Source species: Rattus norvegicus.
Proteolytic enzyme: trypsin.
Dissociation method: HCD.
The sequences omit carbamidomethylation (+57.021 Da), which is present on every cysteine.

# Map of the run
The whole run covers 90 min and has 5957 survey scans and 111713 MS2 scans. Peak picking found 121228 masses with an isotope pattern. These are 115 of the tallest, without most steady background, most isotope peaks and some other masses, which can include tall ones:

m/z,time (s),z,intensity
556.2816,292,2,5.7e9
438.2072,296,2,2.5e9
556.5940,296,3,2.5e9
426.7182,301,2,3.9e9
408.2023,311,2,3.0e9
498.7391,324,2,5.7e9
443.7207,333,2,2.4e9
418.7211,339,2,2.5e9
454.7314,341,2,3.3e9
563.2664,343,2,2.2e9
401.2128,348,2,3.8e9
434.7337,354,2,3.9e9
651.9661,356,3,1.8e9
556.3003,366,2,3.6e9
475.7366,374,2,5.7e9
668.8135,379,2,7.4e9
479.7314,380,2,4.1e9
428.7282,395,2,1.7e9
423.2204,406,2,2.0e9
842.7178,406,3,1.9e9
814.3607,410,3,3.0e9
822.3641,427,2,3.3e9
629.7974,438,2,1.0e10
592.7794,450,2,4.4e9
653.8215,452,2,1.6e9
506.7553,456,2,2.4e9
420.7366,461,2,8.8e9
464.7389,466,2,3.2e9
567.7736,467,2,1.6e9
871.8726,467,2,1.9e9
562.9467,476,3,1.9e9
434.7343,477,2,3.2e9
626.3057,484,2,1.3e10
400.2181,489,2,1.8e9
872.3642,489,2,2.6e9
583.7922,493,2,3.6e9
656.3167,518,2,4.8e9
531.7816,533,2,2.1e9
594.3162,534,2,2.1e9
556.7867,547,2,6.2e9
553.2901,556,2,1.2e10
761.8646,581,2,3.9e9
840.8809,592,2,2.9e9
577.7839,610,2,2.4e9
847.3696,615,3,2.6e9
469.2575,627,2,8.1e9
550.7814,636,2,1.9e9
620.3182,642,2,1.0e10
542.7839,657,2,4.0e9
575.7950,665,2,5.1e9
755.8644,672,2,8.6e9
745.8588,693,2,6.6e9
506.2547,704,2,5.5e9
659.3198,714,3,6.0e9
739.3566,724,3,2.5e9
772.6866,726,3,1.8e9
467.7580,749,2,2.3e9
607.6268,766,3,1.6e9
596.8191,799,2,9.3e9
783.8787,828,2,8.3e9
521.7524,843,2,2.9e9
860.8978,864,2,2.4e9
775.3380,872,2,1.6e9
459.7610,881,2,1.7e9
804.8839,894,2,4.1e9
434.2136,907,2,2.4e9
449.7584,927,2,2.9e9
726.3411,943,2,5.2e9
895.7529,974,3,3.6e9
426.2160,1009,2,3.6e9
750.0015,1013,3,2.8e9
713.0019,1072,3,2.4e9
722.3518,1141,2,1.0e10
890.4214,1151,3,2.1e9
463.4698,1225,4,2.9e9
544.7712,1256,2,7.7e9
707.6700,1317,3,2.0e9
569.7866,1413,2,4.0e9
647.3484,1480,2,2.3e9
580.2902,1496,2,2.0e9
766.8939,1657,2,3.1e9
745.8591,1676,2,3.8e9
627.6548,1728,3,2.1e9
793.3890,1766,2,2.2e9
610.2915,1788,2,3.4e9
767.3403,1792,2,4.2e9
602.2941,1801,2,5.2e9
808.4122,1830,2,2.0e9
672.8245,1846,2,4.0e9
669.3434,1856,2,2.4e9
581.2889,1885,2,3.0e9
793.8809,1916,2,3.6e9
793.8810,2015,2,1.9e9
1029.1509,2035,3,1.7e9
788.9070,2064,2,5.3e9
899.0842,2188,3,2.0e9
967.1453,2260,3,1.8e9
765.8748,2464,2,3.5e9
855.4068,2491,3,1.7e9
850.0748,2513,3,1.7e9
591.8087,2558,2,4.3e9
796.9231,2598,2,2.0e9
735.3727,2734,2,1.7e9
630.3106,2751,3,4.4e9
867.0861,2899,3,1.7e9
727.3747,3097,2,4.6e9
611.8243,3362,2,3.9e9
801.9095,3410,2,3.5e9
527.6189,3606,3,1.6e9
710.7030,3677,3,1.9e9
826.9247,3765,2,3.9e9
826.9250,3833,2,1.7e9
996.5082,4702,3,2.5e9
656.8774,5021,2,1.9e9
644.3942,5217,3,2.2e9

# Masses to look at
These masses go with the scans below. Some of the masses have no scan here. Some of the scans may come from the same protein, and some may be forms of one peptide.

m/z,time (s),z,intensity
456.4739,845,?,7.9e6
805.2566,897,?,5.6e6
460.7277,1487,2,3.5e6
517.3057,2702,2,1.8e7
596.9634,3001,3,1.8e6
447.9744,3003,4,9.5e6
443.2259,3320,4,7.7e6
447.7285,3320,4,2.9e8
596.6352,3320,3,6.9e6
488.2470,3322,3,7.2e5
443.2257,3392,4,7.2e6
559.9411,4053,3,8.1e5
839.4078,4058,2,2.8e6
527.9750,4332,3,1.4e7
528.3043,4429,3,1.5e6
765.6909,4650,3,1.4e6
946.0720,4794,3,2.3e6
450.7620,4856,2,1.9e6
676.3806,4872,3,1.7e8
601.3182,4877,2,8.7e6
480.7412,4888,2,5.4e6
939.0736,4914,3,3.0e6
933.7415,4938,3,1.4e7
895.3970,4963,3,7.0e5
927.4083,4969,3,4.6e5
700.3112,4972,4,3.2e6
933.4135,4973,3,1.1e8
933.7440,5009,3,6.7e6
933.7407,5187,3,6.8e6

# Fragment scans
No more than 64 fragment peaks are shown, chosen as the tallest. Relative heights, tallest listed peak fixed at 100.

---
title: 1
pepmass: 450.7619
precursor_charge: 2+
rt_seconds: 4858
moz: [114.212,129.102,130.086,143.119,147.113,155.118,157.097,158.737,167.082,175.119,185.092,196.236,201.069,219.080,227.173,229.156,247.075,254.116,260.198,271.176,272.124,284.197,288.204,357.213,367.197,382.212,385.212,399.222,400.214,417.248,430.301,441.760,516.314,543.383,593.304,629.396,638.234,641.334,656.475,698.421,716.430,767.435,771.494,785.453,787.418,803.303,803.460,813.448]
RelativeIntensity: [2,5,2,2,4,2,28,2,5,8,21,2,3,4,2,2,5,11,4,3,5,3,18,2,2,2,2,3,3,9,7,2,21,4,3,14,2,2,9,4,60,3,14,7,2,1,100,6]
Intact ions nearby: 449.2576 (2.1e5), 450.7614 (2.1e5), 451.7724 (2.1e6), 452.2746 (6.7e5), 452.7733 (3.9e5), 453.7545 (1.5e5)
Peak assignments:
157.097 → a2
167.082 → b2-H2O
175.119 → y1
185.092 → b2
254.116 → b3-H2O
271.176 → y2-NH3
272.124 → b3
288.204 → y2
357.213 → a4
367.197 → b4-H2O
385.212 → b4
400.214 → y3-NH3
417.248 → y3
441.760 → prec-H2O²⁺
516.314 → y4
629.396 → y5
698.421 → y6-H2O
716.430 → y6
785.453 → y7-H2O
803.460 → y7
Assignment: PSSLVELR
How sure: 99%
Protein: Biglycan (Bgn, P47853)

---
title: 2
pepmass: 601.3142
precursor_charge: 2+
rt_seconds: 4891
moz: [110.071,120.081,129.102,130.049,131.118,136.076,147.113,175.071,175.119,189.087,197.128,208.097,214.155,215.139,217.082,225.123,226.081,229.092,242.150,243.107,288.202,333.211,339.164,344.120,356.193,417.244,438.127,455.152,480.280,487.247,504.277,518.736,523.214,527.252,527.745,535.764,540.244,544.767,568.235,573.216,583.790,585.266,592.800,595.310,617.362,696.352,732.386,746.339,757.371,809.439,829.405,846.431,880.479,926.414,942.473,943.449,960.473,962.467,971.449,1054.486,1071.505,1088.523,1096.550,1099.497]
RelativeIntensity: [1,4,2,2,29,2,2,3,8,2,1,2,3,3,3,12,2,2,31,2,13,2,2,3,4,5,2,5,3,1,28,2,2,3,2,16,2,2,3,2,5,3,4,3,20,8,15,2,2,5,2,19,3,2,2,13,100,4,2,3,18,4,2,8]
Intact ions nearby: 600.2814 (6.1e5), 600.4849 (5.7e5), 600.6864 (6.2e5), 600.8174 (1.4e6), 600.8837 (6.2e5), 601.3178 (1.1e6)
Peak assignments:
175.119 → y1
189.087 → internal SE-CO
214.155 → a2
217.082 → internal SE
225.123 → b2-NH3
229.092 → internal NN
242.150 → b2
243.107 → internal QN
288.202 → y2
339.164 → b3-NH3
344.120 → internal NND
356.193 → b3
417.244 → y3
487.247 → y4-NH3
504.277 → y4
535.764 → y9-H2O²⁺
544.767 → y9²⁺
568.235 → b5-NH3
585.266 → b5
592.800 → prec-NH3²⁺
617.362 → y5
732.386 → y6
829.405 → y7-NH3
846.431 → y7
943.449 → y8-NH3
960.473 → y8
1071.505 → y9-NH3
1088.523 → y9
Assignment: LQNNDISELR
How sure: 99%
Protein: Biglycan (Bgn, P47853)

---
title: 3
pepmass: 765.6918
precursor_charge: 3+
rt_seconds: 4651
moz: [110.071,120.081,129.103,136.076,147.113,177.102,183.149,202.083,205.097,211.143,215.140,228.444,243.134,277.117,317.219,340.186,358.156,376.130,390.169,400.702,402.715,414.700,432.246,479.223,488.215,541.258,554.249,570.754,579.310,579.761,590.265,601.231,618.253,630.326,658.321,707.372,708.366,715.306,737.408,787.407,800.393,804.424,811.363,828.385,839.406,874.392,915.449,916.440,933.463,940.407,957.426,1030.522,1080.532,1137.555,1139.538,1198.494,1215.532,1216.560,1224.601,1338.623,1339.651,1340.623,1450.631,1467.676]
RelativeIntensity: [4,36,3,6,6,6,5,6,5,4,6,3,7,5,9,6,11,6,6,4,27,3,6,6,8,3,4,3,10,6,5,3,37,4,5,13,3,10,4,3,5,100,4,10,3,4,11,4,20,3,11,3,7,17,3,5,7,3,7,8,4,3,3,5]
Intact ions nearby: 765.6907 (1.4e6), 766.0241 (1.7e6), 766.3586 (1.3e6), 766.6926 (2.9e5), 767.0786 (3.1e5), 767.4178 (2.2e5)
Peak assignments:
120.081 → Imm-F
129.103 → y1-H2O
147.113 → y1
177.102 → internal GF-CO
183.149 → internal PL-CO
202.083 → internal NS
205.097 → internal GF
211.143 → internal PL
215.140 → a2
243.134 → b2
277.117 → internal FE
317.219 → y3
340.186 → internal PLE
376.130 → internal M[+15.9949]GGN
390.169 → b3
402.715 → y8²⁺
432.246 → y4
488.215 → internal PGAFD
541.258 → internal PLENS
579.310 → y5
601.231 → b6-NH3
618.253 → b6
707.372 → y7
715.306 → b7
787.407 → y8-NH3
800.393 → a8
804.424 → y8
811.363 → b8-NH3
828.385 → b8
839.406 → y16²⁺
915.449 → y9-H2O
916.440 → y9-NH3
933.463 → y9
940.407 → b9-NH3
957.426 → b9
1080.532 → y10
1137.555 → y11
1198.494 → b12-NH3
1215.532 → b12
1224.601 → y12
1338.623 → y13
1450.631 → y14-NH3
1467.676 → y14
Assignment: IEM[+15.9949]GGNPLENSGFEPGAFDGLK
How sure: 99%
Protein: Biglycan (Bgn, P47853)

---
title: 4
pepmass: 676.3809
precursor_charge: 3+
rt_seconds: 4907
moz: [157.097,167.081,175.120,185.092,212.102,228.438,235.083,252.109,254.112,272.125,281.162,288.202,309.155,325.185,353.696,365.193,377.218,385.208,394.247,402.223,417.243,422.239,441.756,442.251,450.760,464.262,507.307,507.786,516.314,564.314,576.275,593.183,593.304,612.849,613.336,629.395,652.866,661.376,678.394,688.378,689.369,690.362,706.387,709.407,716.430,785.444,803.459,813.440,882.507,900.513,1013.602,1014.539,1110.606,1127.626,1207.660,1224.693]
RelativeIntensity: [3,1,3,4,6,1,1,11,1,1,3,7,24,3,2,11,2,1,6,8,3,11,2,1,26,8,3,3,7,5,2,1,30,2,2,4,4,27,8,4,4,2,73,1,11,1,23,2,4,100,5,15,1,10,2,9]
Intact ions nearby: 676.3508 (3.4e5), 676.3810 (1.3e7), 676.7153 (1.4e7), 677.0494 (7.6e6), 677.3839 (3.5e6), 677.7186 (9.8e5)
Relative to scan 1, this peptide measures about 1126.61 Da heavier. Shared peaks include that scan's y1, y2, y3, y4, y5, y6 and y7.
Peak assignments:
157.097 → internal PS-CO
167.081 → internal PS-H2O
175.120 → y1
185.092 → internal PS
212.102 → internal PN
235.083 → b2-NH3
252.109 → b2
254.112 → internal PSS-H2O
272.125 → internal PSS
288.202 → y2
309.155 → internal PPN
325.185 → internal PNL
353.696 → b6²⁺
365.193 → b3
385.208 → internal LPSS
402.223 → b7²⁺
417.243 → y3
422.239 → internal IPPN
441.756 → y8-H2O²⁺
442.251 → y8-NH3²⁺
450.760 → y8²⁺
464.262 → b4
507.307 → y9²⁺
516.314 → y4
564.314 → b10²⁺
576.275 → b5-NH3
593.304 → b5
612.849 → b11²⁺
629.395 → y5
652.866 → y12-NH3²⁺
661.376 → y12²⁺
678.394 → a6
688.378 → b6-H2O
689.369 → b6-NH3
706.387 → b6
709.407 → y13-NH3²⁺
716.430 → y6
785.444 → b7-H2O
803.459 → y7
882.507 → y8-H2O
900.513 → y8
1013.602 → y9
1014.539 → b9
1110.606 → b10-NH3
1127.626 → b10
1207.660 → b11-NH3
1224.693 → b11
Assignment: NHLVEIPPNLPSSLVELR
How sure: 99%
Protein: Biglycan (Bgn, P47853)

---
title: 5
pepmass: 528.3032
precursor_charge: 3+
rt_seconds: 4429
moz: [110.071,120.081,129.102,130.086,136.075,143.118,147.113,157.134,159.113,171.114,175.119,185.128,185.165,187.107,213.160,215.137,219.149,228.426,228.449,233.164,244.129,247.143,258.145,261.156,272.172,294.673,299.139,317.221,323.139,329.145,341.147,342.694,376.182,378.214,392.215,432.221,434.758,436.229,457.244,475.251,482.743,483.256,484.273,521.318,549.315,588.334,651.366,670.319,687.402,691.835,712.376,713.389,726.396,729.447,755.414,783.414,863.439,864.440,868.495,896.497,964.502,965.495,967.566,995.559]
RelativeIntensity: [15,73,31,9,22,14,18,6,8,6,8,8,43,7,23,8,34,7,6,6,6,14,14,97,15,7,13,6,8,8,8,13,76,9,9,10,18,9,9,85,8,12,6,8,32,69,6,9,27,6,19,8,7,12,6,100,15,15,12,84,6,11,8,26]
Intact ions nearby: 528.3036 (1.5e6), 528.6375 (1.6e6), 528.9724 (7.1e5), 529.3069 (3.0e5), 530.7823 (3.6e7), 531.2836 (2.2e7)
Peak assignments:
110.071 → Imm-H
129.102 → y1-H2O
130.086 → y1-NH3
136.075 → Imm-Y
143.118 → a2
147.113 → y1
157.134 → internal AL-CO
171.114 → b2
185.128 → internal AL
185.165 → internal LV-CO
213.160 → internal LV
244.129 → y2-NH3
261.156 → y2
294.673 → y5²⁺
329.145 → internal VN[+0.9840]N
376.182 → y3
392.215 → b7²⁺
436.229 → b4
475.251 → y4
521.318 → a5
549.315 → b5
588.334 → y5
687.402 → y6
712.376 → b6
755.414 → a7
783.414 → b7
896.497 → b8
967.566 → a9
995.559 → b9
Assignment: GLQHLYALVLVN[+0.9840]NK
How sure: 98%
Protein: Biglycan (Bgn, P47853)

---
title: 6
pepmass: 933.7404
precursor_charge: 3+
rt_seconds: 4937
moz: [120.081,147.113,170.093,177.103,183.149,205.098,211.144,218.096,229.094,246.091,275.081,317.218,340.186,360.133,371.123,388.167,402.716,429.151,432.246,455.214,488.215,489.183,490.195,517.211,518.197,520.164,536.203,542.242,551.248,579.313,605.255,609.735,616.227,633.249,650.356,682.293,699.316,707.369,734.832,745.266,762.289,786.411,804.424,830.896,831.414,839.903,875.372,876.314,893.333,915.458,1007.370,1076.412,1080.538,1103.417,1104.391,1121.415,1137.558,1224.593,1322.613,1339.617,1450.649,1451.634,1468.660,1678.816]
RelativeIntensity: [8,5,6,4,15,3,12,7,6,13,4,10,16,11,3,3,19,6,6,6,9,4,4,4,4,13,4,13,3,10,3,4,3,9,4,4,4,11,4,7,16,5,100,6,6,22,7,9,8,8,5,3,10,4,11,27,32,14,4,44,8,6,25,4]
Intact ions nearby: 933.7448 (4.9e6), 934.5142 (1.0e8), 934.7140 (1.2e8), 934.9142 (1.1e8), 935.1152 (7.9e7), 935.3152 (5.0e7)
Compared with scan 3, this peptide measures about 504.15 Da heavier. Recurring here: that scan's y4, y5, y7, y8, y8²⁺, y10, y11 and y12.
Peak assignments:
120.081 → Imm-F
147.113 → y1
177.103 → internal GF-CO
183.149 → internal PL-CO
205.098 → internal GF
211.144 → internal PL
218.096 → a2
229.094 → internal GGN
246.091 → b2
275.081 → internal NC
317.218 → y3
340.186 → internal PLE
360.133 → b3
388.167 → internal NCI
402.716 → y8²⁺
432.246 → y4
455.214 → internal PLEN[+0.9840]
488.215 → internal PGAFD
517.211 → internal NCIE
520.164 → b4
542.242 → internal PLEN[+0.9840]S
579.313 → y5
605.255 → a5
616.227 → b5-NH3
633.249 → b5
650.356 → y6
707.369 → y7
734.832 → y14²⁺
745.266 → b6-NH3
762.289 → b6
786.411 → y8-H2O
804.424 → y8
830.896 → y16-H2O²⁺
839.903 → y16²⁺
876.314 → b7-NH3
893.333 → b7
915.458 → y9-H2O
1007.370 → b9
1080.538 → y10
1103.417 → b10-H2O
1104.391 → b10-NH3
1121.415 → b10
1137.558 → y11
1224.593 → y12
1339.617 → y13
1450.649 → y14-H2O
1451.634 → y14-NH3
1468.660 → y14
Assignment: NMNCIEMGGNPLEN[+0.9840]SGFEPGAFDGLK
How sure: 99%
Protein: Biglycan (Bgn, P47853)

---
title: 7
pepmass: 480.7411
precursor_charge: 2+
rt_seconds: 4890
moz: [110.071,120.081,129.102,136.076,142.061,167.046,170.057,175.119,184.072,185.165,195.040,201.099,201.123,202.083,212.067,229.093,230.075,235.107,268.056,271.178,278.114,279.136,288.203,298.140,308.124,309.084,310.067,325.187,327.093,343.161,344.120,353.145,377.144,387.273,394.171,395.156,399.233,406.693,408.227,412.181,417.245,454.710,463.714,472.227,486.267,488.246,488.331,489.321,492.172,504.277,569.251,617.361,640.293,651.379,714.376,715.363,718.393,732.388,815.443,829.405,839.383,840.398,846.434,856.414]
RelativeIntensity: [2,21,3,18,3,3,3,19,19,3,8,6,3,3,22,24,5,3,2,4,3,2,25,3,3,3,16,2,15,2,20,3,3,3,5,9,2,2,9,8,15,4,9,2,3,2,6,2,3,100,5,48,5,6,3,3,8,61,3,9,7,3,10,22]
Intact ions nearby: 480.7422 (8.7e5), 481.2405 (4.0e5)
Compared with scan 2, this peptide measures about 241.15 Da lighter. The peaks in common include that scan's y1, y2, y3, y4, y5, y6 and y7. Moved by the same mass: that scan's b5 to 344.120 (b3 here).
Peak assignments:
175.119 → y1
201.099 → a2
201.123 → internal IS
202.083 → internal ND-CO
212.067 → b2-NH3
229.093 → b2
230.075 → internal ND
271.178 → y2-NH3
288.203 → y2
327.093 → b3-NH3
343.161 → internal NDI
344.120 → b3
399.233 → y3-H2O
417.245 → y3
472.227 → prec-NH3²⁺
486.267 → y4-H2O
504.277 → y4
617.361 → y5
714.376 → y6-H2O
715.363 → y6-NH3
732.388 → y6
829.405 → y7-NH3
846.434 → y7
Assignment: NNDISELR
How sure: 99%
Protein: Biglycan (Bgn, P47853)

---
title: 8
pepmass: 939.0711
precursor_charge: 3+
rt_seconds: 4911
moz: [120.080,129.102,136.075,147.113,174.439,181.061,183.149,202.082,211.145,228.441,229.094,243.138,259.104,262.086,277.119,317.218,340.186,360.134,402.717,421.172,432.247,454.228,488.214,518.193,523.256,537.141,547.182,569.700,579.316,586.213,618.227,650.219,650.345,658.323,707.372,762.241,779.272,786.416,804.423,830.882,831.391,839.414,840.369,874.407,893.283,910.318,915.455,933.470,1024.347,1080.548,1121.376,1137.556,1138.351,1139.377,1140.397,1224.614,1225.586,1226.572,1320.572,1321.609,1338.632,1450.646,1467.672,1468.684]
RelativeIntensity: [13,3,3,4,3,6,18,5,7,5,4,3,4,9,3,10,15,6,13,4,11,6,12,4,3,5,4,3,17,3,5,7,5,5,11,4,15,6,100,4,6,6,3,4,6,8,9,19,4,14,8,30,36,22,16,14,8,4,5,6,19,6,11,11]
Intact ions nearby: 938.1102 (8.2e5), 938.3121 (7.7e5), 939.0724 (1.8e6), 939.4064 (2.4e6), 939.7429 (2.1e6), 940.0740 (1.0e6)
Compared with scan 6, this peptide measures about 15.99 Da heavier. Shared peaks include that scan's y5, y6, y7, y8, y8²⁺, y10, y11 and y12. Shifted by that mass: scan 6's b2 to 262.086.
Peak assignments:
120.080 → Imm-F
129.102 → y1-H2O
147.113 → y1
183.149 → internal PL-CO
202.082 → internal NS
211.145 → internal PL
229.094 → internal GGN
259.104 → internal NSG
262.086 → b2
277.119 → internal FE
317.218 → y3
340.186 → internal PLE
360.134 → internal MGGN
402.717 → y8²⁺
421.172 → internal SGFE
432.247 → y4
454.228 → internal NPLE
488.214 → internal PGAFD
518.193 → internal N[+0.9840]CIE
537.141 → b4
579.316 → y5
650.219 → b5
650.345 → y6
707.372 → y7
762.241 → b6-NH3
779.272 → b6
786.416 → y8-H2O
804.423 → y8
830.882 → y16-NH3²⁺
831.391 → y16-NH3²⁺+i
839.414 → y16²⁺
893.283 → b7-NH3
910.318 → b7
915.455 → y9-H2O
933.470 → y9
1024.347 → b9
1080.548 → y10
1121.376 → b10-NH3
1137.556 → y11
1224.614 → y12
1321.609 → y13-NH3
1338.632 → y13
1450.646 → y14-NH3
1467.672 → y14
1468.684 → y14+i
Assignment: NM[+15.9949]N[+0.9840]CIEMGGNPLENSGFEPGAFDGLK
How sure: 95%
Protein: Biglycan (Bgn, P47853)

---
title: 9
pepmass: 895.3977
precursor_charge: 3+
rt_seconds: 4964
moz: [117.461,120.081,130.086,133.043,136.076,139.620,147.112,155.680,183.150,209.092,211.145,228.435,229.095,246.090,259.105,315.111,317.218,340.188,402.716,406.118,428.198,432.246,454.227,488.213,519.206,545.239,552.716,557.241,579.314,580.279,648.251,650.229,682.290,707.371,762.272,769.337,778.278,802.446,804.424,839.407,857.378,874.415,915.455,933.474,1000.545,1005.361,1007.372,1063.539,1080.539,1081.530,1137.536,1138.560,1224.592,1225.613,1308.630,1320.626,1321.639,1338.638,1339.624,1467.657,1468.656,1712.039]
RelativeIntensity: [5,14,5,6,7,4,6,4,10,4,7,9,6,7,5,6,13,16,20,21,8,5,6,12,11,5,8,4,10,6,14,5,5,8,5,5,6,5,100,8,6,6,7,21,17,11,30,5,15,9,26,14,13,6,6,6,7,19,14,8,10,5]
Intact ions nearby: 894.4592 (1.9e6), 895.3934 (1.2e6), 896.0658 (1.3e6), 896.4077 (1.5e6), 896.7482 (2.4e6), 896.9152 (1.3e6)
Compared with scan 6, this peptide measures about 115.03 Da lighter. The peaks in common include that scan's y4, y5, y7, y8, y8²⁺, y10, y11 and y12.
Peak assignments:
120.081 → Imm-F
130.086 → y1-NH3
133.043 → Imm-C(cam)
147.112 → y1
183.150 → internal PL-CO
211.145 → internal PL
229.095 → internal GGN
246.090 → b2
259.105 → internal NSG
317.218 → y3
340.188 → internal PLE
402.716 → y8²⁺
406.118 → b3
432.246 → y4
454.227 → internal NPLE
488.213 → internal PGAFD
519.206 → b4
545.239 → internal PGAFDG
579.314 → y5
648.251 → b5
707.371 → y7
762.272 → b6-NH3
804.424 → y8
839.407 → y16²⁺
915.455 → y9-H2O
933.474 → y9
1007.372 → b9
1080.539 → y10
1137.536 → y11
1224.592 → y12
1320.626 → y13-H2O
1321.639 → y13-H2O+i
1338.638 → y13
1467.657 → y14
1468.656 → y14+i
Assignment: MNCIEMGGNPLENSGFEPGAFDGLK
How sure: 99%
Protein: Biglycan (Bgn, P47853)

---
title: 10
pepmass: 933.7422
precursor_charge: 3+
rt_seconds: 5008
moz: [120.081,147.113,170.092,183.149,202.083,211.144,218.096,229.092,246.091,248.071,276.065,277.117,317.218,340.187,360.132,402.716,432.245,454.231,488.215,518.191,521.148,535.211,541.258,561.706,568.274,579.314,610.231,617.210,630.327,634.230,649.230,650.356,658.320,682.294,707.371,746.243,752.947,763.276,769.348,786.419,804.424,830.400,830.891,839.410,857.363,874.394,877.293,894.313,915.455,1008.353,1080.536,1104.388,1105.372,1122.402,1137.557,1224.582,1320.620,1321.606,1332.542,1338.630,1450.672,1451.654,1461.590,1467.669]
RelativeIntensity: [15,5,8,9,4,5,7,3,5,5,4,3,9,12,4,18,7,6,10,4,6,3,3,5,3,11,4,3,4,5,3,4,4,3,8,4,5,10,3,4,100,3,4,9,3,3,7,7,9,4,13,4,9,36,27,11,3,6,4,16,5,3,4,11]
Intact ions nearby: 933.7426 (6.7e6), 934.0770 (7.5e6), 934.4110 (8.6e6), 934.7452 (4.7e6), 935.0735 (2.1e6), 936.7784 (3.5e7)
The same precursor as scan 6. A modification may sit on another residue here, which would move the fragments between the two sites. Recurring here: that scan's y5, y6, y7, y8, y8²⁺, y10, y11 and y12.
Peak assignments:
120.081 → Imm-F
147.113 → y1
183.149 → internal PL-CO
202.083 → internal NS
211.144 → internal PL
218.096 → a2
229.092 → internal GGN
246.091 → b2
248.071 → internal N[+0.9840]C-CO
276.065 → internal N[+0.9840]C
277.117 → internal FE
317.218 → y3
340.187 → internal PLE
360.132 → internal MGGN
402.716 → y8²⁺
432.245 → y4
454.231 → internal NPLE
488.215 → internal PGAFD
518.191 → internal N[+0.9840]CIE
521.148 → b4
541.258 → internal PLENS
579.314 → y5
617.210 → b5-NH3
634.230 → b5
650.356 → y6
707.371 → y7
746.243 → b6-NH3
763.276 → b6
786.419 → y8-H2O
804.424 → y8
830.400 → y16-H2O²⁺
830.891 → y16-NH3²⁺
839.410 → y16²⁺
877.293 → b7-NH3
894.313 → b7
915.455 → y9-H2O
1008.353 → b9
1080.536 → y10
1104.388 → b10-H2O
1105.372 → b10-NH3
1122.402 → b10
1137.557 → y11
1224.582 → y12
1320.620 → y13-H2O
1321.606 → y13-NH3
1332.542 → b12
1338.630 → y13
1461.590 → b13
1467.669 → y14
Assignment: NMN[+0.9840]CIEMGGNPLENSGFEPGAFDGLK
How sure: 95%
Protein: Biglycan (Bgn, P47853)

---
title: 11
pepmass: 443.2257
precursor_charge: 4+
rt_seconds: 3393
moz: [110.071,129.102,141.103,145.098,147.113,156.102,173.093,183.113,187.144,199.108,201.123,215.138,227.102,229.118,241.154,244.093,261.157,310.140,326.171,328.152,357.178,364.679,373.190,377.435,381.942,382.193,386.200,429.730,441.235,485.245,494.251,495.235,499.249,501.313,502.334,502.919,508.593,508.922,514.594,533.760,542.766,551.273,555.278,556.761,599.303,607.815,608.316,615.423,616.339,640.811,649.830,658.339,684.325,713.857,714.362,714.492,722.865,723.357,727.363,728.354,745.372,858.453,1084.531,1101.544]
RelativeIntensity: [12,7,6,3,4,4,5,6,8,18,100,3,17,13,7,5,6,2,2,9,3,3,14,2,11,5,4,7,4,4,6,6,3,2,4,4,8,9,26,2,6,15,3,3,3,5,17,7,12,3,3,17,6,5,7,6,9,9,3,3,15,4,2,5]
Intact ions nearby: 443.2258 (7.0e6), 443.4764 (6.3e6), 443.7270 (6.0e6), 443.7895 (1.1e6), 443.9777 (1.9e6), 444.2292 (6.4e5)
Peak assignments:
110.071 → Imm-H
129.102 → y1-H2O
147.113 → y1
187.144 → internal TL-CO
199.108 → internal PE-CO
201.123 → a2
215.138 → internal TL
227.102 → internal PE
229.118 → b2
244.093 → internal NE
261.157 → y2
310.140 → internal PET-H2O
326.171 → b3
328.152 → internal PET
357.178 → internal LNE
364.679 → y6-NH3²⁺
373.190 → y6²⁺
386.200 → y13⁴⁺
429.730 → y7²⁺
441.235 → internal LPET
485.245 → y8-H2O²⁺
494.251 → y8²⁺
495.235 → y4
514.594 → y13³⁺
542.766 → y9-NH3²⁺
551.273 → y9²⁺
555.278 → internal PETLN
599.303 → y10-NH3²⁺
607.815 → y10²⁺
608.316 → y5
649.830 → y11-NH3²⁺
658.339 → y11²⁺
713.857 → y12-H2O²⁺
714.362 → y12-H2O²⁺+i
722.865 → y12²⁺
727.363 → y6-H2O
728.354 → y6-NH3
745.372 → y6
858.453 → y7
1084.531 → y9-NH3
1101.544 → y9
Assignment: DLPETLNELHLD[-18.0106]HNK
How sure: 85%
Could also be: something unlisted, probability 15%
Protein: Biglycan (Bgn, P47853)

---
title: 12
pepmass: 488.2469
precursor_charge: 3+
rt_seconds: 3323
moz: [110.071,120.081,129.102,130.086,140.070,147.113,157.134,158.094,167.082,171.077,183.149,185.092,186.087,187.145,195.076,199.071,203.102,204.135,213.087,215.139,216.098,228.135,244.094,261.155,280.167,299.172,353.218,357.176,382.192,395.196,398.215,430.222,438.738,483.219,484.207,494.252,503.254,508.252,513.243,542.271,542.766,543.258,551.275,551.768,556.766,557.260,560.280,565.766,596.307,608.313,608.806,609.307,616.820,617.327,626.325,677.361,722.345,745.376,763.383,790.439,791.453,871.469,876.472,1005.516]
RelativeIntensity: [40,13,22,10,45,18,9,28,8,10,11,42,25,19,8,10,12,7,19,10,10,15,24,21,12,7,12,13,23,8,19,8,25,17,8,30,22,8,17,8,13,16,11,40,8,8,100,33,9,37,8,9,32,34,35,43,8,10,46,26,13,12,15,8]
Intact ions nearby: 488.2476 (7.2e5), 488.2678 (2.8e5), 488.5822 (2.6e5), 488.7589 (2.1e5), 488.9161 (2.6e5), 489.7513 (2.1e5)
Peak assignments:
110.071 → Imm-H
129.102 → y1-H2O
130.086 → y1-NH3
147.113 → y1
187.145 → internal TL-CO
203.102 → a2
213.087 → b2-H2O
215.139 → internal TL
216.098 → internal NE-CO
228.135 → internal LN
244.094 → internal NE
261.155 → y2
357.176 → internal LNE
382.192 → y6²⁺
398.215 → y3
430.222 → y7-NH3²⁺
438.738 → y7²⁺
494.252 → y8-H2O²⁺
503.254 → y8²⁺
513.243 → y4
551.275 → y9-H2O²⁺
551.768 → y9-NH3²⁺
560.280 → y9²⁺
608.313 → y5-H2O
609.307 → y5-NH3
616.820 → y10²⁺
617.327 → y10²⁺+i
626.325 → y5
745.376 → y6-H2O
763.383 → y6
876.472 → y7
1005.516 → y8
Assignment: ETLNELHLDHNK
How sure: 99%
Protein: Biglycan (Bgn, P47853)

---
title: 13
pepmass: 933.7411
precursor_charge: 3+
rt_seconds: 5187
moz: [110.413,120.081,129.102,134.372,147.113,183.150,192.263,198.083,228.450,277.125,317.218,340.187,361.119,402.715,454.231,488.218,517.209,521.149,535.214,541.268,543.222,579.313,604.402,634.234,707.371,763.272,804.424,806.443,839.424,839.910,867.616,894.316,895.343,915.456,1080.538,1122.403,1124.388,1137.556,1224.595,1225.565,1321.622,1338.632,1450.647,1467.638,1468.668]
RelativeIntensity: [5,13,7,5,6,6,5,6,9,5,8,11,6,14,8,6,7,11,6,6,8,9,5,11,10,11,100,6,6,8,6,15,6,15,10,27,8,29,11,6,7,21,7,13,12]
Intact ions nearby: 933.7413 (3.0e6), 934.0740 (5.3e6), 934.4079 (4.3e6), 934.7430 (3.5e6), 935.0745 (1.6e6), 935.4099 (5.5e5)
The same precursor as scan 6, but 4 min later. A modification may sit on another residue here, which would move the fragments between the two sites. The peaks in common include scan 6's y3, y5, y7, y8, y8²⁺, y10, y11 and y12.
Peak assignments:
120.081 → Imm-F
129.102 → y1-H2O
147.113 → y1
317.218 → y3
340.187 → internal PLE
361.119 → b3
402.715 → y8²⁺
454.231 → internal NPLE
488.218 → internal PGAFD
517.209 → internal NCIE
521.149 → b4
579.313 → y5
634.234 → b5
707.371 → y7
763.272 → b6
804.424 → y8
894.316 → b7
915.456 → y9-H2O
1080.538 → y10
1122.403 → b10
1137.556 → y11
1224.595 → y12
1321.622 → y13-NH3
1338.632 → y13
1450.647 → y14-NH3
Assignment: N[+0.9840]MNCIEMGGNPLENSGFEPGAFDGLK
How sure: 65%
Could also be: NMN[+0.9840]CIEMGGNPLENSGFEPGAFDGLK, probability 35%
Protein: Biglycan (Bgn, P47853)

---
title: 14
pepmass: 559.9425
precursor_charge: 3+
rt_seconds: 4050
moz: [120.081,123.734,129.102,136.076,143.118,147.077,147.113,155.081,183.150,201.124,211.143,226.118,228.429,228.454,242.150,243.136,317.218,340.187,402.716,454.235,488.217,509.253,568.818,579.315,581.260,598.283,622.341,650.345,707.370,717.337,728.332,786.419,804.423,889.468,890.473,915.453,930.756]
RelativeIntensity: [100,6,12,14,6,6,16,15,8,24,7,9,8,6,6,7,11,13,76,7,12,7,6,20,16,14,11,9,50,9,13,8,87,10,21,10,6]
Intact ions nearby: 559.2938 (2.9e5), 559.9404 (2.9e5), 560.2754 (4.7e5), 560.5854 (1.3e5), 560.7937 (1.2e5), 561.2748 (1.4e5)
Compared with scan 9, this peptide measures about 1006.37 Da lighter. The peaks in common include that scan's y1, y3, y5, y7, y8 and y8²⁺.
Peak assignments:
120.081 → Imm-F
129.102 → y1-H2O
147.113 → y1
155.081 → internal PG
183.150 → a2
211.143 → b2
226.118 → internal PGA
317.218 → y3
340.187 → b3
402.716 → y8²⁺
454.235 → b4
488.217 → internal PGAFD
579.315 → y5
581.260 → b6-NH3
598.283 → b6
650.345 → y6
707.370 → y7
728.332 → b7-NH3
786.419 → y8-H2O
804.423 → y8
915.453 → y9-H2O
Assignment: PLENSGFEPGAFDGLK
How sure: 99%
Protein: Biglycan (Bgn, P47853)

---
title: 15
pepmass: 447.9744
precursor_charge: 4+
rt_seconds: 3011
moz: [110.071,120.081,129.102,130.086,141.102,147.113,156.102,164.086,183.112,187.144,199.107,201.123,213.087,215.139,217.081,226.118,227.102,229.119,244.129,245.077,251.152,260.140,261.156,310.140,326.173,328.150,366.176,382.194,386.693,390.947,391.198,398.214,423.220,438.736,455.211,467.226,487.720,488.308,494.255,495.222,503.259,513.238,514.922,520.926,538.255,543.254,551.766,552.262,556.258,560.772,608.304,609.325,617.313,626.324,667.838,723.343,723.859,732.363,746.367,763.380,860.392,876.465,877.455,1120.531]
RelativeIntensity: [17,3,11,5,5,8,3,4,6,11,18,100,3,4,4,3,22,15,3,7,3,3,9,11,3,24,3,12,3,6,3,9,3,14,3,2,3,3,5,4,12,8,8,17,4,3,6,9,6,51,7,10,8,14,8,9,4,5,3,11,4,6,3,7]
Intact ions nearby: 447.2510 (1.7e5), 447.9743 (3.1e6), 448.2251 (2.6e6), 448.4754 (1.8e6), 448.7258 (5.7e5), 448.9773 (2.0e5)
Relative to scan 11, the neutral mass is about 18.99 Da heavier. The peaks in common include that scan's b2, b3, y1 and y2. Moved by the same mass, divided by the ion's charge: that scan's y9 to 1120.531, y9²⁺ to 560.772, y10²⁺ to 617.313, y11²⁺ to 667.838, y12²⁺ to 732.363.
Peak assignments:
110.071 → Imm-H
129.102 → y1-H2O
130.086 → y1-NH3
147.113 → y1
187.144 → internal TL-CO
199.107 → internal PE-CO
201.123 → a2
215.139 → internal TL
217.081 → internal N[+0.9840]E-CO
227.102 → internal PE
229.119 → b2
244.129 → y2-NH3
245.077 → internal N[+0.9840]E
251.152 → internal LH
261.156 → y2
310.140 → internal PET-H2O
326.173 → b3
328.150 → internal PET
366.176 → internal HLD
382.194 → y6²⁺
390.947 → y13⁴⁺
391.198 → y13⁴⁺+i
398.214 → y3
438.736 → y7²⁺
455.211 → b4
494.255 → y8-H2O²⁺
495.222 → y4-H2O
503.259 → y8²⁺
513.238 → y4
520.926 → y13³⁺
538.255 → b5-H2O
551.766 → y9-H2O²⁺
552.262 → y9-NH3²⁺
556.258 → b5
560.772 → y9²⁺
608.304 → y5-H2O
617.313 → y10²⁺
626.324 → y5
667.838 → y11²⁺
723.343 → y12-H2O²⁺
732.363 → y12²⁺
746.367 → y6-NH3
763.380 → y6
876.465 → y7
1120.531 → y9
Assignment: DLPETLN[+0.9840]ELHLDHNK
How sure: 99%
Protein: Biglycan (Bgn, P47853)

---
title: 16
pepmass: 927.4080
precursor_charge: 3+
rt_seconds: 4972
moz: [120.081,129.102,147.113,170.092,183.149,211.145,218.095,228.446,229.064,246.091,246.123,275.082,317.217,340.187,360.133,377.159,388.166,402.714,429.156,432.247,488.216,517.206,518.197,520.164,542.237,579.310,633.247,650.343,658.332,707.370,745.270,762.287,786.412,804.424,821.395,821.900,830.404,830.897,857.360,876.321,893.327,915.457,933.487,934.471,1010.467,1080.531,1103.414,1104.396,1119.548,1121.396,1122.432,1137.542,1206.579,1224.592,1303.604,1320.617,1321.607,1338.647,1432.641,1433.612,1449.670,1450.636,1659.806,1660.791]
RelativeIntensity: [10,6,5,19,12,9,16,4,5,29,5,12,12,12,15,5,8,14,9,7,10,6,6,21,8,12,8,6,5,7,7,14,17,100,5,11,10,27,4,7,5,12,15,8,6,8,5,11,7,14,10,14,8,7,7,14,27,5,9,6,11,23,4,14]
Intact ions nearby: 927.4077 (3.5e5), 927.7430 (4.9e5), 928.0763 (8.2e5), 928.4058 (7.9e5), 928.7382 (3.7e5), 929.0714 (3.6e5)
Peak assignments: none made
Assignment: no peptide assigned

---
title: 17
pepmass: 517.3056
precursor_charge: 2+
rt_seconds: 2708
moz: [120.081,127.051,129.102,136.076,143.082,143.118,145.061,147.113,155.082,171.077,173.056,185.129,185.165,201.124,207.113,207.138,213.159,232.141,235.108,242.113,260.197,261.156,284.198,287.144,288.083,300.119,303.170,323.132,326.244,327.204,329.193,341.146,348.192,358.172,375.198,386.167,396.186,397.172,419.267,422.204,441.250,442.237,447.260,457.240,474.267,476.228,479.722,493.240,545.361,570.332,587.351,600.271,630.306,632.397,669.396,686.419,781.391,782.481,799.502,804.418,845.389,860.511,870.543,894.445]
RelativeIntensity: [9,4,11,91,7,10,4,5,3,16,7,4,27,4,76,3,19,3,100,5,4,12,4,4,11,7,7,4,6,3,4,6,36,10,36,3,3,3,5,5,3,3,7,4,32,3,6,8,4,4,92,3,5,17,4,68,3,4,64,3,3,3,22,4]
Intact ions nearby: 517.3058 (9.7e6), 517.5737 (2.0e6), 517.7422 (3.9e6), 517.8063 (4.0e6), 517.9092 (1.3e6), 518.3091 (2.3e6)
Peak assignments:
129.102 → y1-H2O
136.076 → Imm-Y
147.113 → y1
185.129 → internal AL
185.165 → internal LV-CO
207.113 → a2
213.159 → internal LV
235.108 → b2
261.156 → y2
284.198 → internal ALV
326.244 → internal LVL
327.204 → internal LVN
348.192 → b3
358.172 → y3-NH3
375.198 → y3
419.267 → a4
447.260 → b4
457.240 → y4-NH3
474.267 → y4
587.351 → y5
669.396 → y6-NH3
686.419 → y6
782.481 → y7-NH3
799.502 → y7
870.543 → y8
Assignment: YALVLVNNK
How sure: 99%
Protein: Biglycan (Bgn, P47853)

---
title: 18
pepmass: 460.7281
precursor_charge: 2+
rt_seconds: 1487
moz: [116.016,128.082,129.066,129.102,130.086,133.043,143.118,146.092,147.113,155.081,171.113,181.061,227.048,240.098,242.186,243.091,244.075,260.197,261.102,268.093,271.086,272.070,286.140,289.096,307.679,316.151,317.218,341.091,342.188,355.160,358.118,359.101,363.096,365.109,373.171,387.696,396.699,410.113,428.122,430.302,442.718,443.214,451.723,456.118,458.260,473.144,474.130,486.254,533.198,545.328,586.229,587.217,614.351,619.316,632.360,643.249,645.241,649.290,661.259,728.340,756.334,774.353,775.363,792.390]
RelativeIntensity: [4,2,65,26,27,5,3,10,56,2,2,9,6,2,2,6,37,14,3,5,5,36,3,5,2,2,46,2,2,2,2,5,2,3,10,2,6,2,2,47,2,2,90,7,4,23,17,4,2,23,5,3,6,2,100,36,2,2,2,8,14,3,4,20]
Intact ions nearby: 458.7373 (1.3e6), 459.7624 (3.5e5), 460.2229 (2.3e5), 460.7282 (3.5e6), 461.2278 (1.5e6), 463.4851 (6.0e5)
Peak assignments:
129.102 → y1-H2O
130.086 → y1-NH3
133.043 → Imm-C(cam)
143.118 → internal LG-CO
147.113 → y1
171.113 → internal LG
242.186 → y2-H2O
260.197 → y2
261.102 → a2
271.086 → b2-H2O
272.070 → b2-NH3
286.140 → internal DLG
289.096 → b2
307.679 → y6-H2O²⁺
316.151 → internal SDL
317.218 → y3
358.118 → b3-H2O
359.101 → b3-NH3
363.096 → internal CSD
373.171 → internal SDLG
387.696 → y7-H2O²⁺
396.699 → y7²⁺
430.302 → y4
451.723 → prec-H2O²⁺
473.144 → b4-H2O
474.130 → b4-NH3
545.328 → y5
586.229 → b5-H2O
587.217 → b5-NH3
614.351 → y6-H2O
632.360 → y6
643.249 → b6-H2O
661.259 → b6
756.334 → b7-H2O
775.363 → y7-NH3
792.390 → y7
Assignment: QCSDLGLK
How sure: 99%
Protein: Biglycan (Bgn, P47853)

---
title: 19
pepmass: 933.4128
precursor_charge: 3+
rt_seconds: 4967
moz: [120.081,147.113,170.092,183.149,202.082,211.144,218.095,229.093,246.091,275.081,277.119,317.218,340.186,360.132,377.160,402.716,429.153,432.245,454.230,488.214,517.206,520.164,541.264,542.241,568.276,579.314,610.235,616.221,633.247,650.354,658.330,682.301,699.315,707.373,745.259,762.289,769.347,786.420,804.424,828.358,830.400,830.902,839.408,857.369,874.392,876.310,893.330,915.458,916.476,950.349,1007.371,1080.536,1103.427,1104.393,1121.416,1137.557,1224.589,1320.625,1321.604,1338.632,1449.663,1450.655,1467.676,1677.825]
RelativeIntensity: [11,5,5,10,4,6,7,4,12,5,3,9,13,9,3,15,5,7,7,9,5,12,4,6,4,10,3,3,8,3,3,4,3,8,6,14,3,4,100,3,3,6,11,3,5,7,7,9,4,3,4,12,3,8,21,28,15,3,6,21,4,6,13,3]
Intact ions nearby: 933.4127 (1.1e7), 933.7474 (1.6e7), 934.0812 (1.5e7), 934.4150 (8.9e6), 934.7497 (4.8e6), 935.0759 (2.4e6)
Against scan 6, this peptide measures about 0.98 Da lighter. Shared peaks include that scan's y5, y6, y7, y8, y8²⁺, y10, y11 and y12. Moved by the same mass, divided by the ion's charge: scan 6's y13 to 1338.632, y14 to 1467.676, y16²⁺ to 839.408.
Peak assignments:
120.081 → Imm-F
147.113 → y1
183.149 → internal PL-CO
202.082 → internal NS
211.144 → internal PL
218.095 → a2
229.093 → internal GGN
246.091 → b2
275.081 → internal NC
277.119 → internal FE
317.218 → y3
340.186 → internal PLE
360.132 → b3
402.716 → y8²⁺
432.245 → y4
454.230 → internal NPLE
488.214 → internal PGAFD
517.206 → internal NCIE
520.164 → b4
541.264 → internal PLENS
579.314 → y5
616.221 → b5-NH3
633.247 → b5
650.354 → y6
707.373 → y7
745.259 → b6-NH3
762.289 → b6
786.420 → y8-H2O
804.424 → y8
830.400 → y16-H2O²⁺
830.902 → y16-NH3²⁺
839.408 → y16²⁺
876.310 → b7-NH3
893.330 → b7
915.458 → y9-H2O
950.349 → b8
1007.371 → b9
1080.536 → y10
1104.393 → b10-NH3
1121.416 → b10
1137.557 → y11
1224.589 → y12
1320.625 → y13-H2O
1321.604 → y13-NH3
1338.632 → y13
1449.663 → y14-H2O
1450.655 → y14-NH3
1467.676 → y14
1677.825 → y16
Assignment: NMNCIEMGGNPLENSGFEPGAFDGLK
How sure: 99%
Protein: Biglycan (Bgn, P47853)

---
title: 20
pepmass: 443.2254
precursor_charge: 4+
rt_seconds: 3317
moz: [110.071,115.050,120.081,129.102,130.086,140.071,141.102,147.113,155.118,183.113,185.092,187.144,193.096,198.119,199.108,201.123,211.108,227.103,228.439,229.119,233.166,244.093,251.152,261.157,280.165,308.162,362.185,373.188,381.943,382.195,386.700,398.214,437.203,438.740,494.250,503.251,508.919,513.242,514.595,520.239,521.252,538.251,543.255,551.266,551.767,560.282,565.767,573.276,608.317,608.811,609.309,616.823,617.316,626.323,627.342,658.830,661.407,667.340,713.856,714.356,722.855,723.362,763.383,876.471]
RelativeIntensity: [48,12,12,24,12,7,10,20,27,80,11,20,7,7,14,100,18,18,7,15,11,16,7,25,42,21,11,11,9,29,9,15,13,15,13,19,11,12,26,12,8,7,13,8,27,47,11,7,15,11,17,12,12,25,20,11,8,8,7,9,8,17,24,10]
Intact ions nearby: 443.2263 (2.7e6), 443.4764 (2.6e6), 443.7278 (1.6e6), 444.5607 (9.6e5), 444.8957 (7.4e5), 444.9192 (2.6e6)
Peak assignments:
110.071 → Imm-H
129.102 → y1-H2O
130.086 → y1-NH3
147.113 → y1
201.123 → a2
211.108 → b2-H2O
229.119 → b2
244.093 → internal NE
251.152 → internal LH
261.157 → y2
308.162 → b3-H2O
373.188 → y6-H2O²⁺
382.195 → y6²⁺
398.214 → y3
437.203 → b4
438.740 → y7²⁺
494.250 → y8-H2O²⁺
503.251 → y8²⁺
513.242 → y4
514.595 → y13³⁺
520.239 → b5-H2O
538.251 → b5
551.266 → y9-H2O²⁺
551.767 → y9-NH3²⁺
560.282 → y9²⁺
608.317 → y5-H2O
609.309 → y5-NH3
616.823 → y10²⁺
626.323 → y5
658.830 → y11-NH3²⁺
667.340 → y11²⁺
713.856 → y12-H2O²⁺
714.356 → y12-NH3²⁺
722.855 → y12²⁺
763.383 → y6
876.471 → y7
Assignment: DLPE[-18.0106]TLNELHLDHNK
How sure: 40%
Could also be: D[-18.0106]LPETLNELHLDHNK, probability 30%; DLPET[-18.0106]LNELHLDHNK, probability 15%
Protein: Biglycan (Bgn, P47853)

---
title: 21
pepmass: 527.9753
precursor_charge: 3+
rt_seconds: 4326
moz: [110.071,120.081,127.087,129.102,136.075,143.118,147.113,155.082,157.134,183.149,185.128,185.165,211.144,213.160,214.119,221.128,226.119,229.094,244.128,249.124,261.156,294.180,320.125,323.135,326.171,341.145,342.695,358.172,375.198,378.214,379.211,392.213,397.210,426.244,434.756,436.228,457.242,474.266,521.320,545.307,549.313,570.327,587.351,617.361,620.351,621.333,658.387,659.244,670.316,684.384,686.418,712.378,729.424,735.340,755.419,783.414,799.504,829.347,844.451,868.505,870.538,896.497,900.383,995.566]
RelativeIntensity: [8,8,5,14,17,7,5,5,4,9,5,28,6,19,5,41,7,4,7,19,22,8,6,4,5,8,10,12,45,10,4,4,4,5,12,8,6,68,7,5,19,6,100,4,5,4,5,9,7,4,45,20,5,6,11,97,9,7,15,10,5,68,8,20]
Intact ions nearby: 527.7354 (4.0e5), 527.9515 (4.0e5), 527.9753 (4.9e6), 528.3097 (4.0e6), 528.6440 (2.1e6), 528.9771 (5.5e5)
Against scan 5, the neutral mass is about 0.98 Da lighter. Recurring here: that scan's b5, b6, b7, b7²⁺, b8, b9, y1 and y2. Shifted by that mass, divided by the ion's charge: scan 5's y3 to 375.198, y4 to 474.266, y5 to 587.351, y5²⁺ to 294.180, y6 to 686.418.
Peak assignments:
110.071 → Imm-H
129.102 → y1-H2O
136.075 → Imm-Y
143.118 → a2
147.113 → y1
157.134 → internal AL-CO
185.128 → internal AL
185.165 → internal LV-CO
213.160 → internal LV
214.119 → internal VN
229.094 → internal NN
244.128 → y2-NH3
261.156 → y2
294.180 → y5²⁺
358.172 → y3-NH3
375.198 → y3
379.211 → internal LQH
392.213 → b7²⁺
436.228 → b4
457.242 → y4-NH3
474.266 → y4
521.320 → a5
549.313 → b5
570.327 → y5-NH3
587.351 → y5
684.384 → a6
686.418 → y6
712.378 → b6
755.419 → a7
783.414 → b7
799.504 → y7
868.505 → a8
870.538 → y8
896.497 → b8
995.566 → b9
Assignment: GLQHLYALVLVNNK
How sure: 99%
Protein: Biglycan (Bgn, P47853)

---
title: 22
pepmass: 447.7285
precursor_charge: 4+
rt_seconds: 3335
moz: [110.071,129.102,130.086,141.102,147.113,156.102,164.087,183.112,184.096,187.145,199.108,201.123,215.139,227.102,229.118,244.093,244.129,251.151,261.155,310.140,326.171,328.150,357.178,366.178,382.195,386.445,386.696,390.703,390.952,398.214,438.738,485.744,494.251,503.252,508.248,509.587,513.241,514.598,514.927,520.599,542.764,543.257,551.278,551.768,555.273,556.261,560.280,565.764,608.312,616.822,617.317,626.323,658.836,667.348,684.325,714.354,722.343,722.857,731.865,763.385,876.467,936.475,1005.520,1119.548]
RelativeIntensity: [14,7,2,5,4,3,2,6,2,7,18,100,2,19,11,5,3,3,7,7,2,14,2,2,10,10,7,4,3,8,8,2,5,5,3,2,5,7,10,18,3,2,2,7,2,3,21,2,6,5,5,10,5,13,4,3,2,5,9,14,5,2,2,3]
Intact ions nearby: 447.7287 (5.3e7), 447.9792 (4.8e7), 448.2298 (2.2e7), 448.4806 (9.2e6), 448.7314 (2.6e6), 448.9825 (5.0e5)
Against scan 15, the neutral mass is about 0.98 Da lighter. Shared peaks include that scan's y2, y3, y4, y5, y6, y6²⁺, y7 and y7²⁺. Moved by the same mass, divided by the ion's charge: that scan's y9 to 1119.548, y9²⁺ to 560.280, y10²⁺ to 616.822, y11²⁺ to 667.348, y12²⁺ to 731.865.
Peak assignments:
110.071 → Imm-H
129.102 → y1-H2O
130.086 → y1-NH3
147.113 → y1
187.145 → internal TL-CO
199.108 → internal PE-CO
201.123 → a2
215.139 → internal TL
227.102 → internal PE
229.118 → b2
244.093 → internal NE
244.129 → y2-NH3
251.151 → internal LH
261.155 → y2
310.140 → internal PET-H2O
326.171 → b3
328.150 → internal PET
357.178 → internal LNE
366.178 → internal HLD
382.195 → y6²⁺
390.703 → y13⁴⁺
390.952 → y13⁴⁺+i
398.214 → y3
438.738 → y7²⁺
494.251 → y8-H2O²⁺
513.241 → y4
520.599 → y13³⁺
551.278 → y9-H2O²⁺
551.768 → y9-NH3²⁺
555.273 → internal PETLN
556.261 → b5
560.280 → y9²⁺
608.312 → y5-H2O
616.822 → y10²⁺
626.323 → y5
658.836 → y11-NH3²⁺
667.348 → y11²⁺
722.857 → y12-H2O²⁺
731.865 → y12²⁺
763.385 → y6
876.467 → y7
1005.520 → y8
1119.548 → y9
Assignment: DLPETLNELHLDHNK
How sure: 99%
Protein: Biglycan (Bgn, P47853)

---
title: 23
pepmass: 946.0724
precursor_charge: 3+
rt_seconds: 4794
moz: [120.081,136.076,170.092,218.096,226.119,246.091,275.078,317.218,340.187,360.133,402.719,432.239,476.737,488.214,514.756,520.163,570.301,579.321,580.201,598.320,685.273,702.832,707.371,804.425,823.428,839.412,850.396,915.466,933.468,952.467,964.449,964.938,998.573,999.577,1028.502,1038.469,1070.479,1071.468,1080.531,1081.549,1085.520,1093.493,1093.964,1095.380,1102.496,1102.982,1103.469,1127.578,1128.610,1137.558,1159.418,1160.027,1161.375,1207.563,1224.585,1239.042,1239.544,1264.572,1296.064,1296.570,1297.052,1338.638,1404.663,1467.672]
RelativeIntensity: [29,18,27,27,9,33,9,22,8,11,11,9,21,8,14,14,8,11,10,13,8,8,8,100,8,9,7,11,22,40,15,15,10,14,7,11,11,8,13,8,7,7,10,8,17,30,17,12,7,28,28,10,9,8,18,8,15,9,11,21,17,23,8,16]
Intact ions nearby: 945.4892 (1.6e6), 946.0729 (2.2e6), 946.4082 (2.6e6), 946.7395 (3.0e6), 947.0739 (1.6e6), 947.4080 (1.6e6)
Relative to scan 8, this peptide measures about 21.00 Da heavier. The peaks in common include scan 8's y8, y8²⁺, y9, y10, y11, y13, y14 and y16²⁺.
Peak assignments:
120.081 → Imm-F
218.096 → a2
226.119 → internal PGA
246.091 → b2
275.078 → internal NC
317.218 → y3
340.187 → internal PLE
360.133 → b3
402.719 → y8²⁺
432.239 → y4
488.214 → internal PGAFD
520.163 → b4
579.321 → y5
707.371 → y7
804.425 → y8
839.412 → y16²⁺
915.466 → y9-H2O
933.468 → y9
1070.479 → y21-CH4SO²⁺
1080.531 → y10
1093.964 → y21-NH3²⁺
1102.496 → y21²⁺
1137.558 → y11
1207.563 → y12-NH3
1224.585 → y12
1239.042 → y23²⁺
1239.544 → y23²⁺+i
1296.064 → y24²⁺
1296.570 → y24²⁺+i
1338.638 → y13
1467.672 → y14
Assignment: NMNCIEM[+15.9949]GGNPLENSGFEPGAFDGLK with a sodium ion in place of a proton (+21.982 Da) (unlocalised)
How sure: 90%
Protein: Biglycan (Bgn, P47853)

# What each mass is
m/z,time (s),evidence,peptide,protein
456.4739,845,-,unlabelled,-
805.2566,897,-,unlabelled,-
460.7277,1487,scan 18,QCSDLGLK,Bgn
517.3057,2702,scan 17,YALVLVNNK,Bgn
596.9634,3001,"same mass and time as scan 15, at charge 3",DLPETLN[+0.9840]ELHLDHNK,Bgn
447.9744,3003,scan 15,DLPETLN[+0.9840]ELHLDHNK,Bgn
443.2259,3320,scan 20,DLPE[-18.0106]TLNELHLDHNK (site uncertain),Bgn
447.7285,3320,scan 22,DLPETLNELHLDHNK,Bgn
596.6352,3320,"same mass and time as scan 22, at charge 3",DLPETLNELHLDHNK,Bgn
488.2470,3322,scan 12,ETLNELHLDHNK,Bgn
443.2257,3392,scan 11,DLPETLNELHLD[-18.0106]HNK,Bgn
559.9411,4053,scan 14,PLENSGFEPGAFDGLK,Bgn
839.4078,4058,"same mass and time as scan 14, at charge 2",PLENSGFEPGAFDGLK,Bgn
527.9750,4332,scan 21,GLQHLYALVLVNNK,Bgn
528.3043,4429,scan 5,GLQHLYALVLVN[+0.9840]NK,Bgn
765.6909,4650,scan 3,IEM[+15.9949]GGNPLENSGFEPGAFDGLK,Bgn
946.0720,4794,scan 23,NMNCIEM[+15.9949]GGNPLENSGFEPGAFDGLK + a sodium ion in place of a proton (+21.982 Da) (site open),Bgn
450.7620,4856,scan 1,PSSLVELR,Bgn
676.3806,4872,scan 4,NHLVEIPPNLPSSLVELR,Bgn
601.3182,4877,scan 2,LQNNDISELR,Bgn
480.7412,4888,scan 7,NNDISELR,Bgn
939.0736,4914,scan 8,NM[+15.9949]N[+0.9840]CIEMGGNPLENSGFEPGAFDGLK,Bgn
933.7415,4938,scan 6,NMNCIEMGGNPLEN[+0.9840]SGFEPGAFDGLK,Bgn
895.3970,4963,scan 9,MNCIEMGGNPLENSGFEPGAFDGLK,Bgn
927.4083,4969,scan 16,unlabelled,-
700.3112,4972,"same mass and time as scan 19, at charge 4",NMNCIEMGGNPLENSGFEPGAFDGLK,Bgn
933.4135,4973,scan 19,NMNCIEMGGNPLENSGFEPGAFDGLK,Bgn
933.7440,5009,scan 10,NMN[+0.9840]CIEMGGNPLENSGFEPGAFDGLK,Bgn
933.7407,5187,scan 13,N[+0.9840]MNCIEMGGNPLENSGFEPGAFDGLK (site uncertain),Bgn

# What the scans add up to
- Scans 1, 2, 3, 4, 5, 6, 7, 8, 9, 10, 11, 12, 13, 14, 15, 17, 18, 19, 20, 21, 22 and 23: 13 peptides of Biglycan (Bgn, P47853). These scans cover residues 76-83, 98-107, 113-126, 149-166, 185-210 and 227-241 of its 369 residues.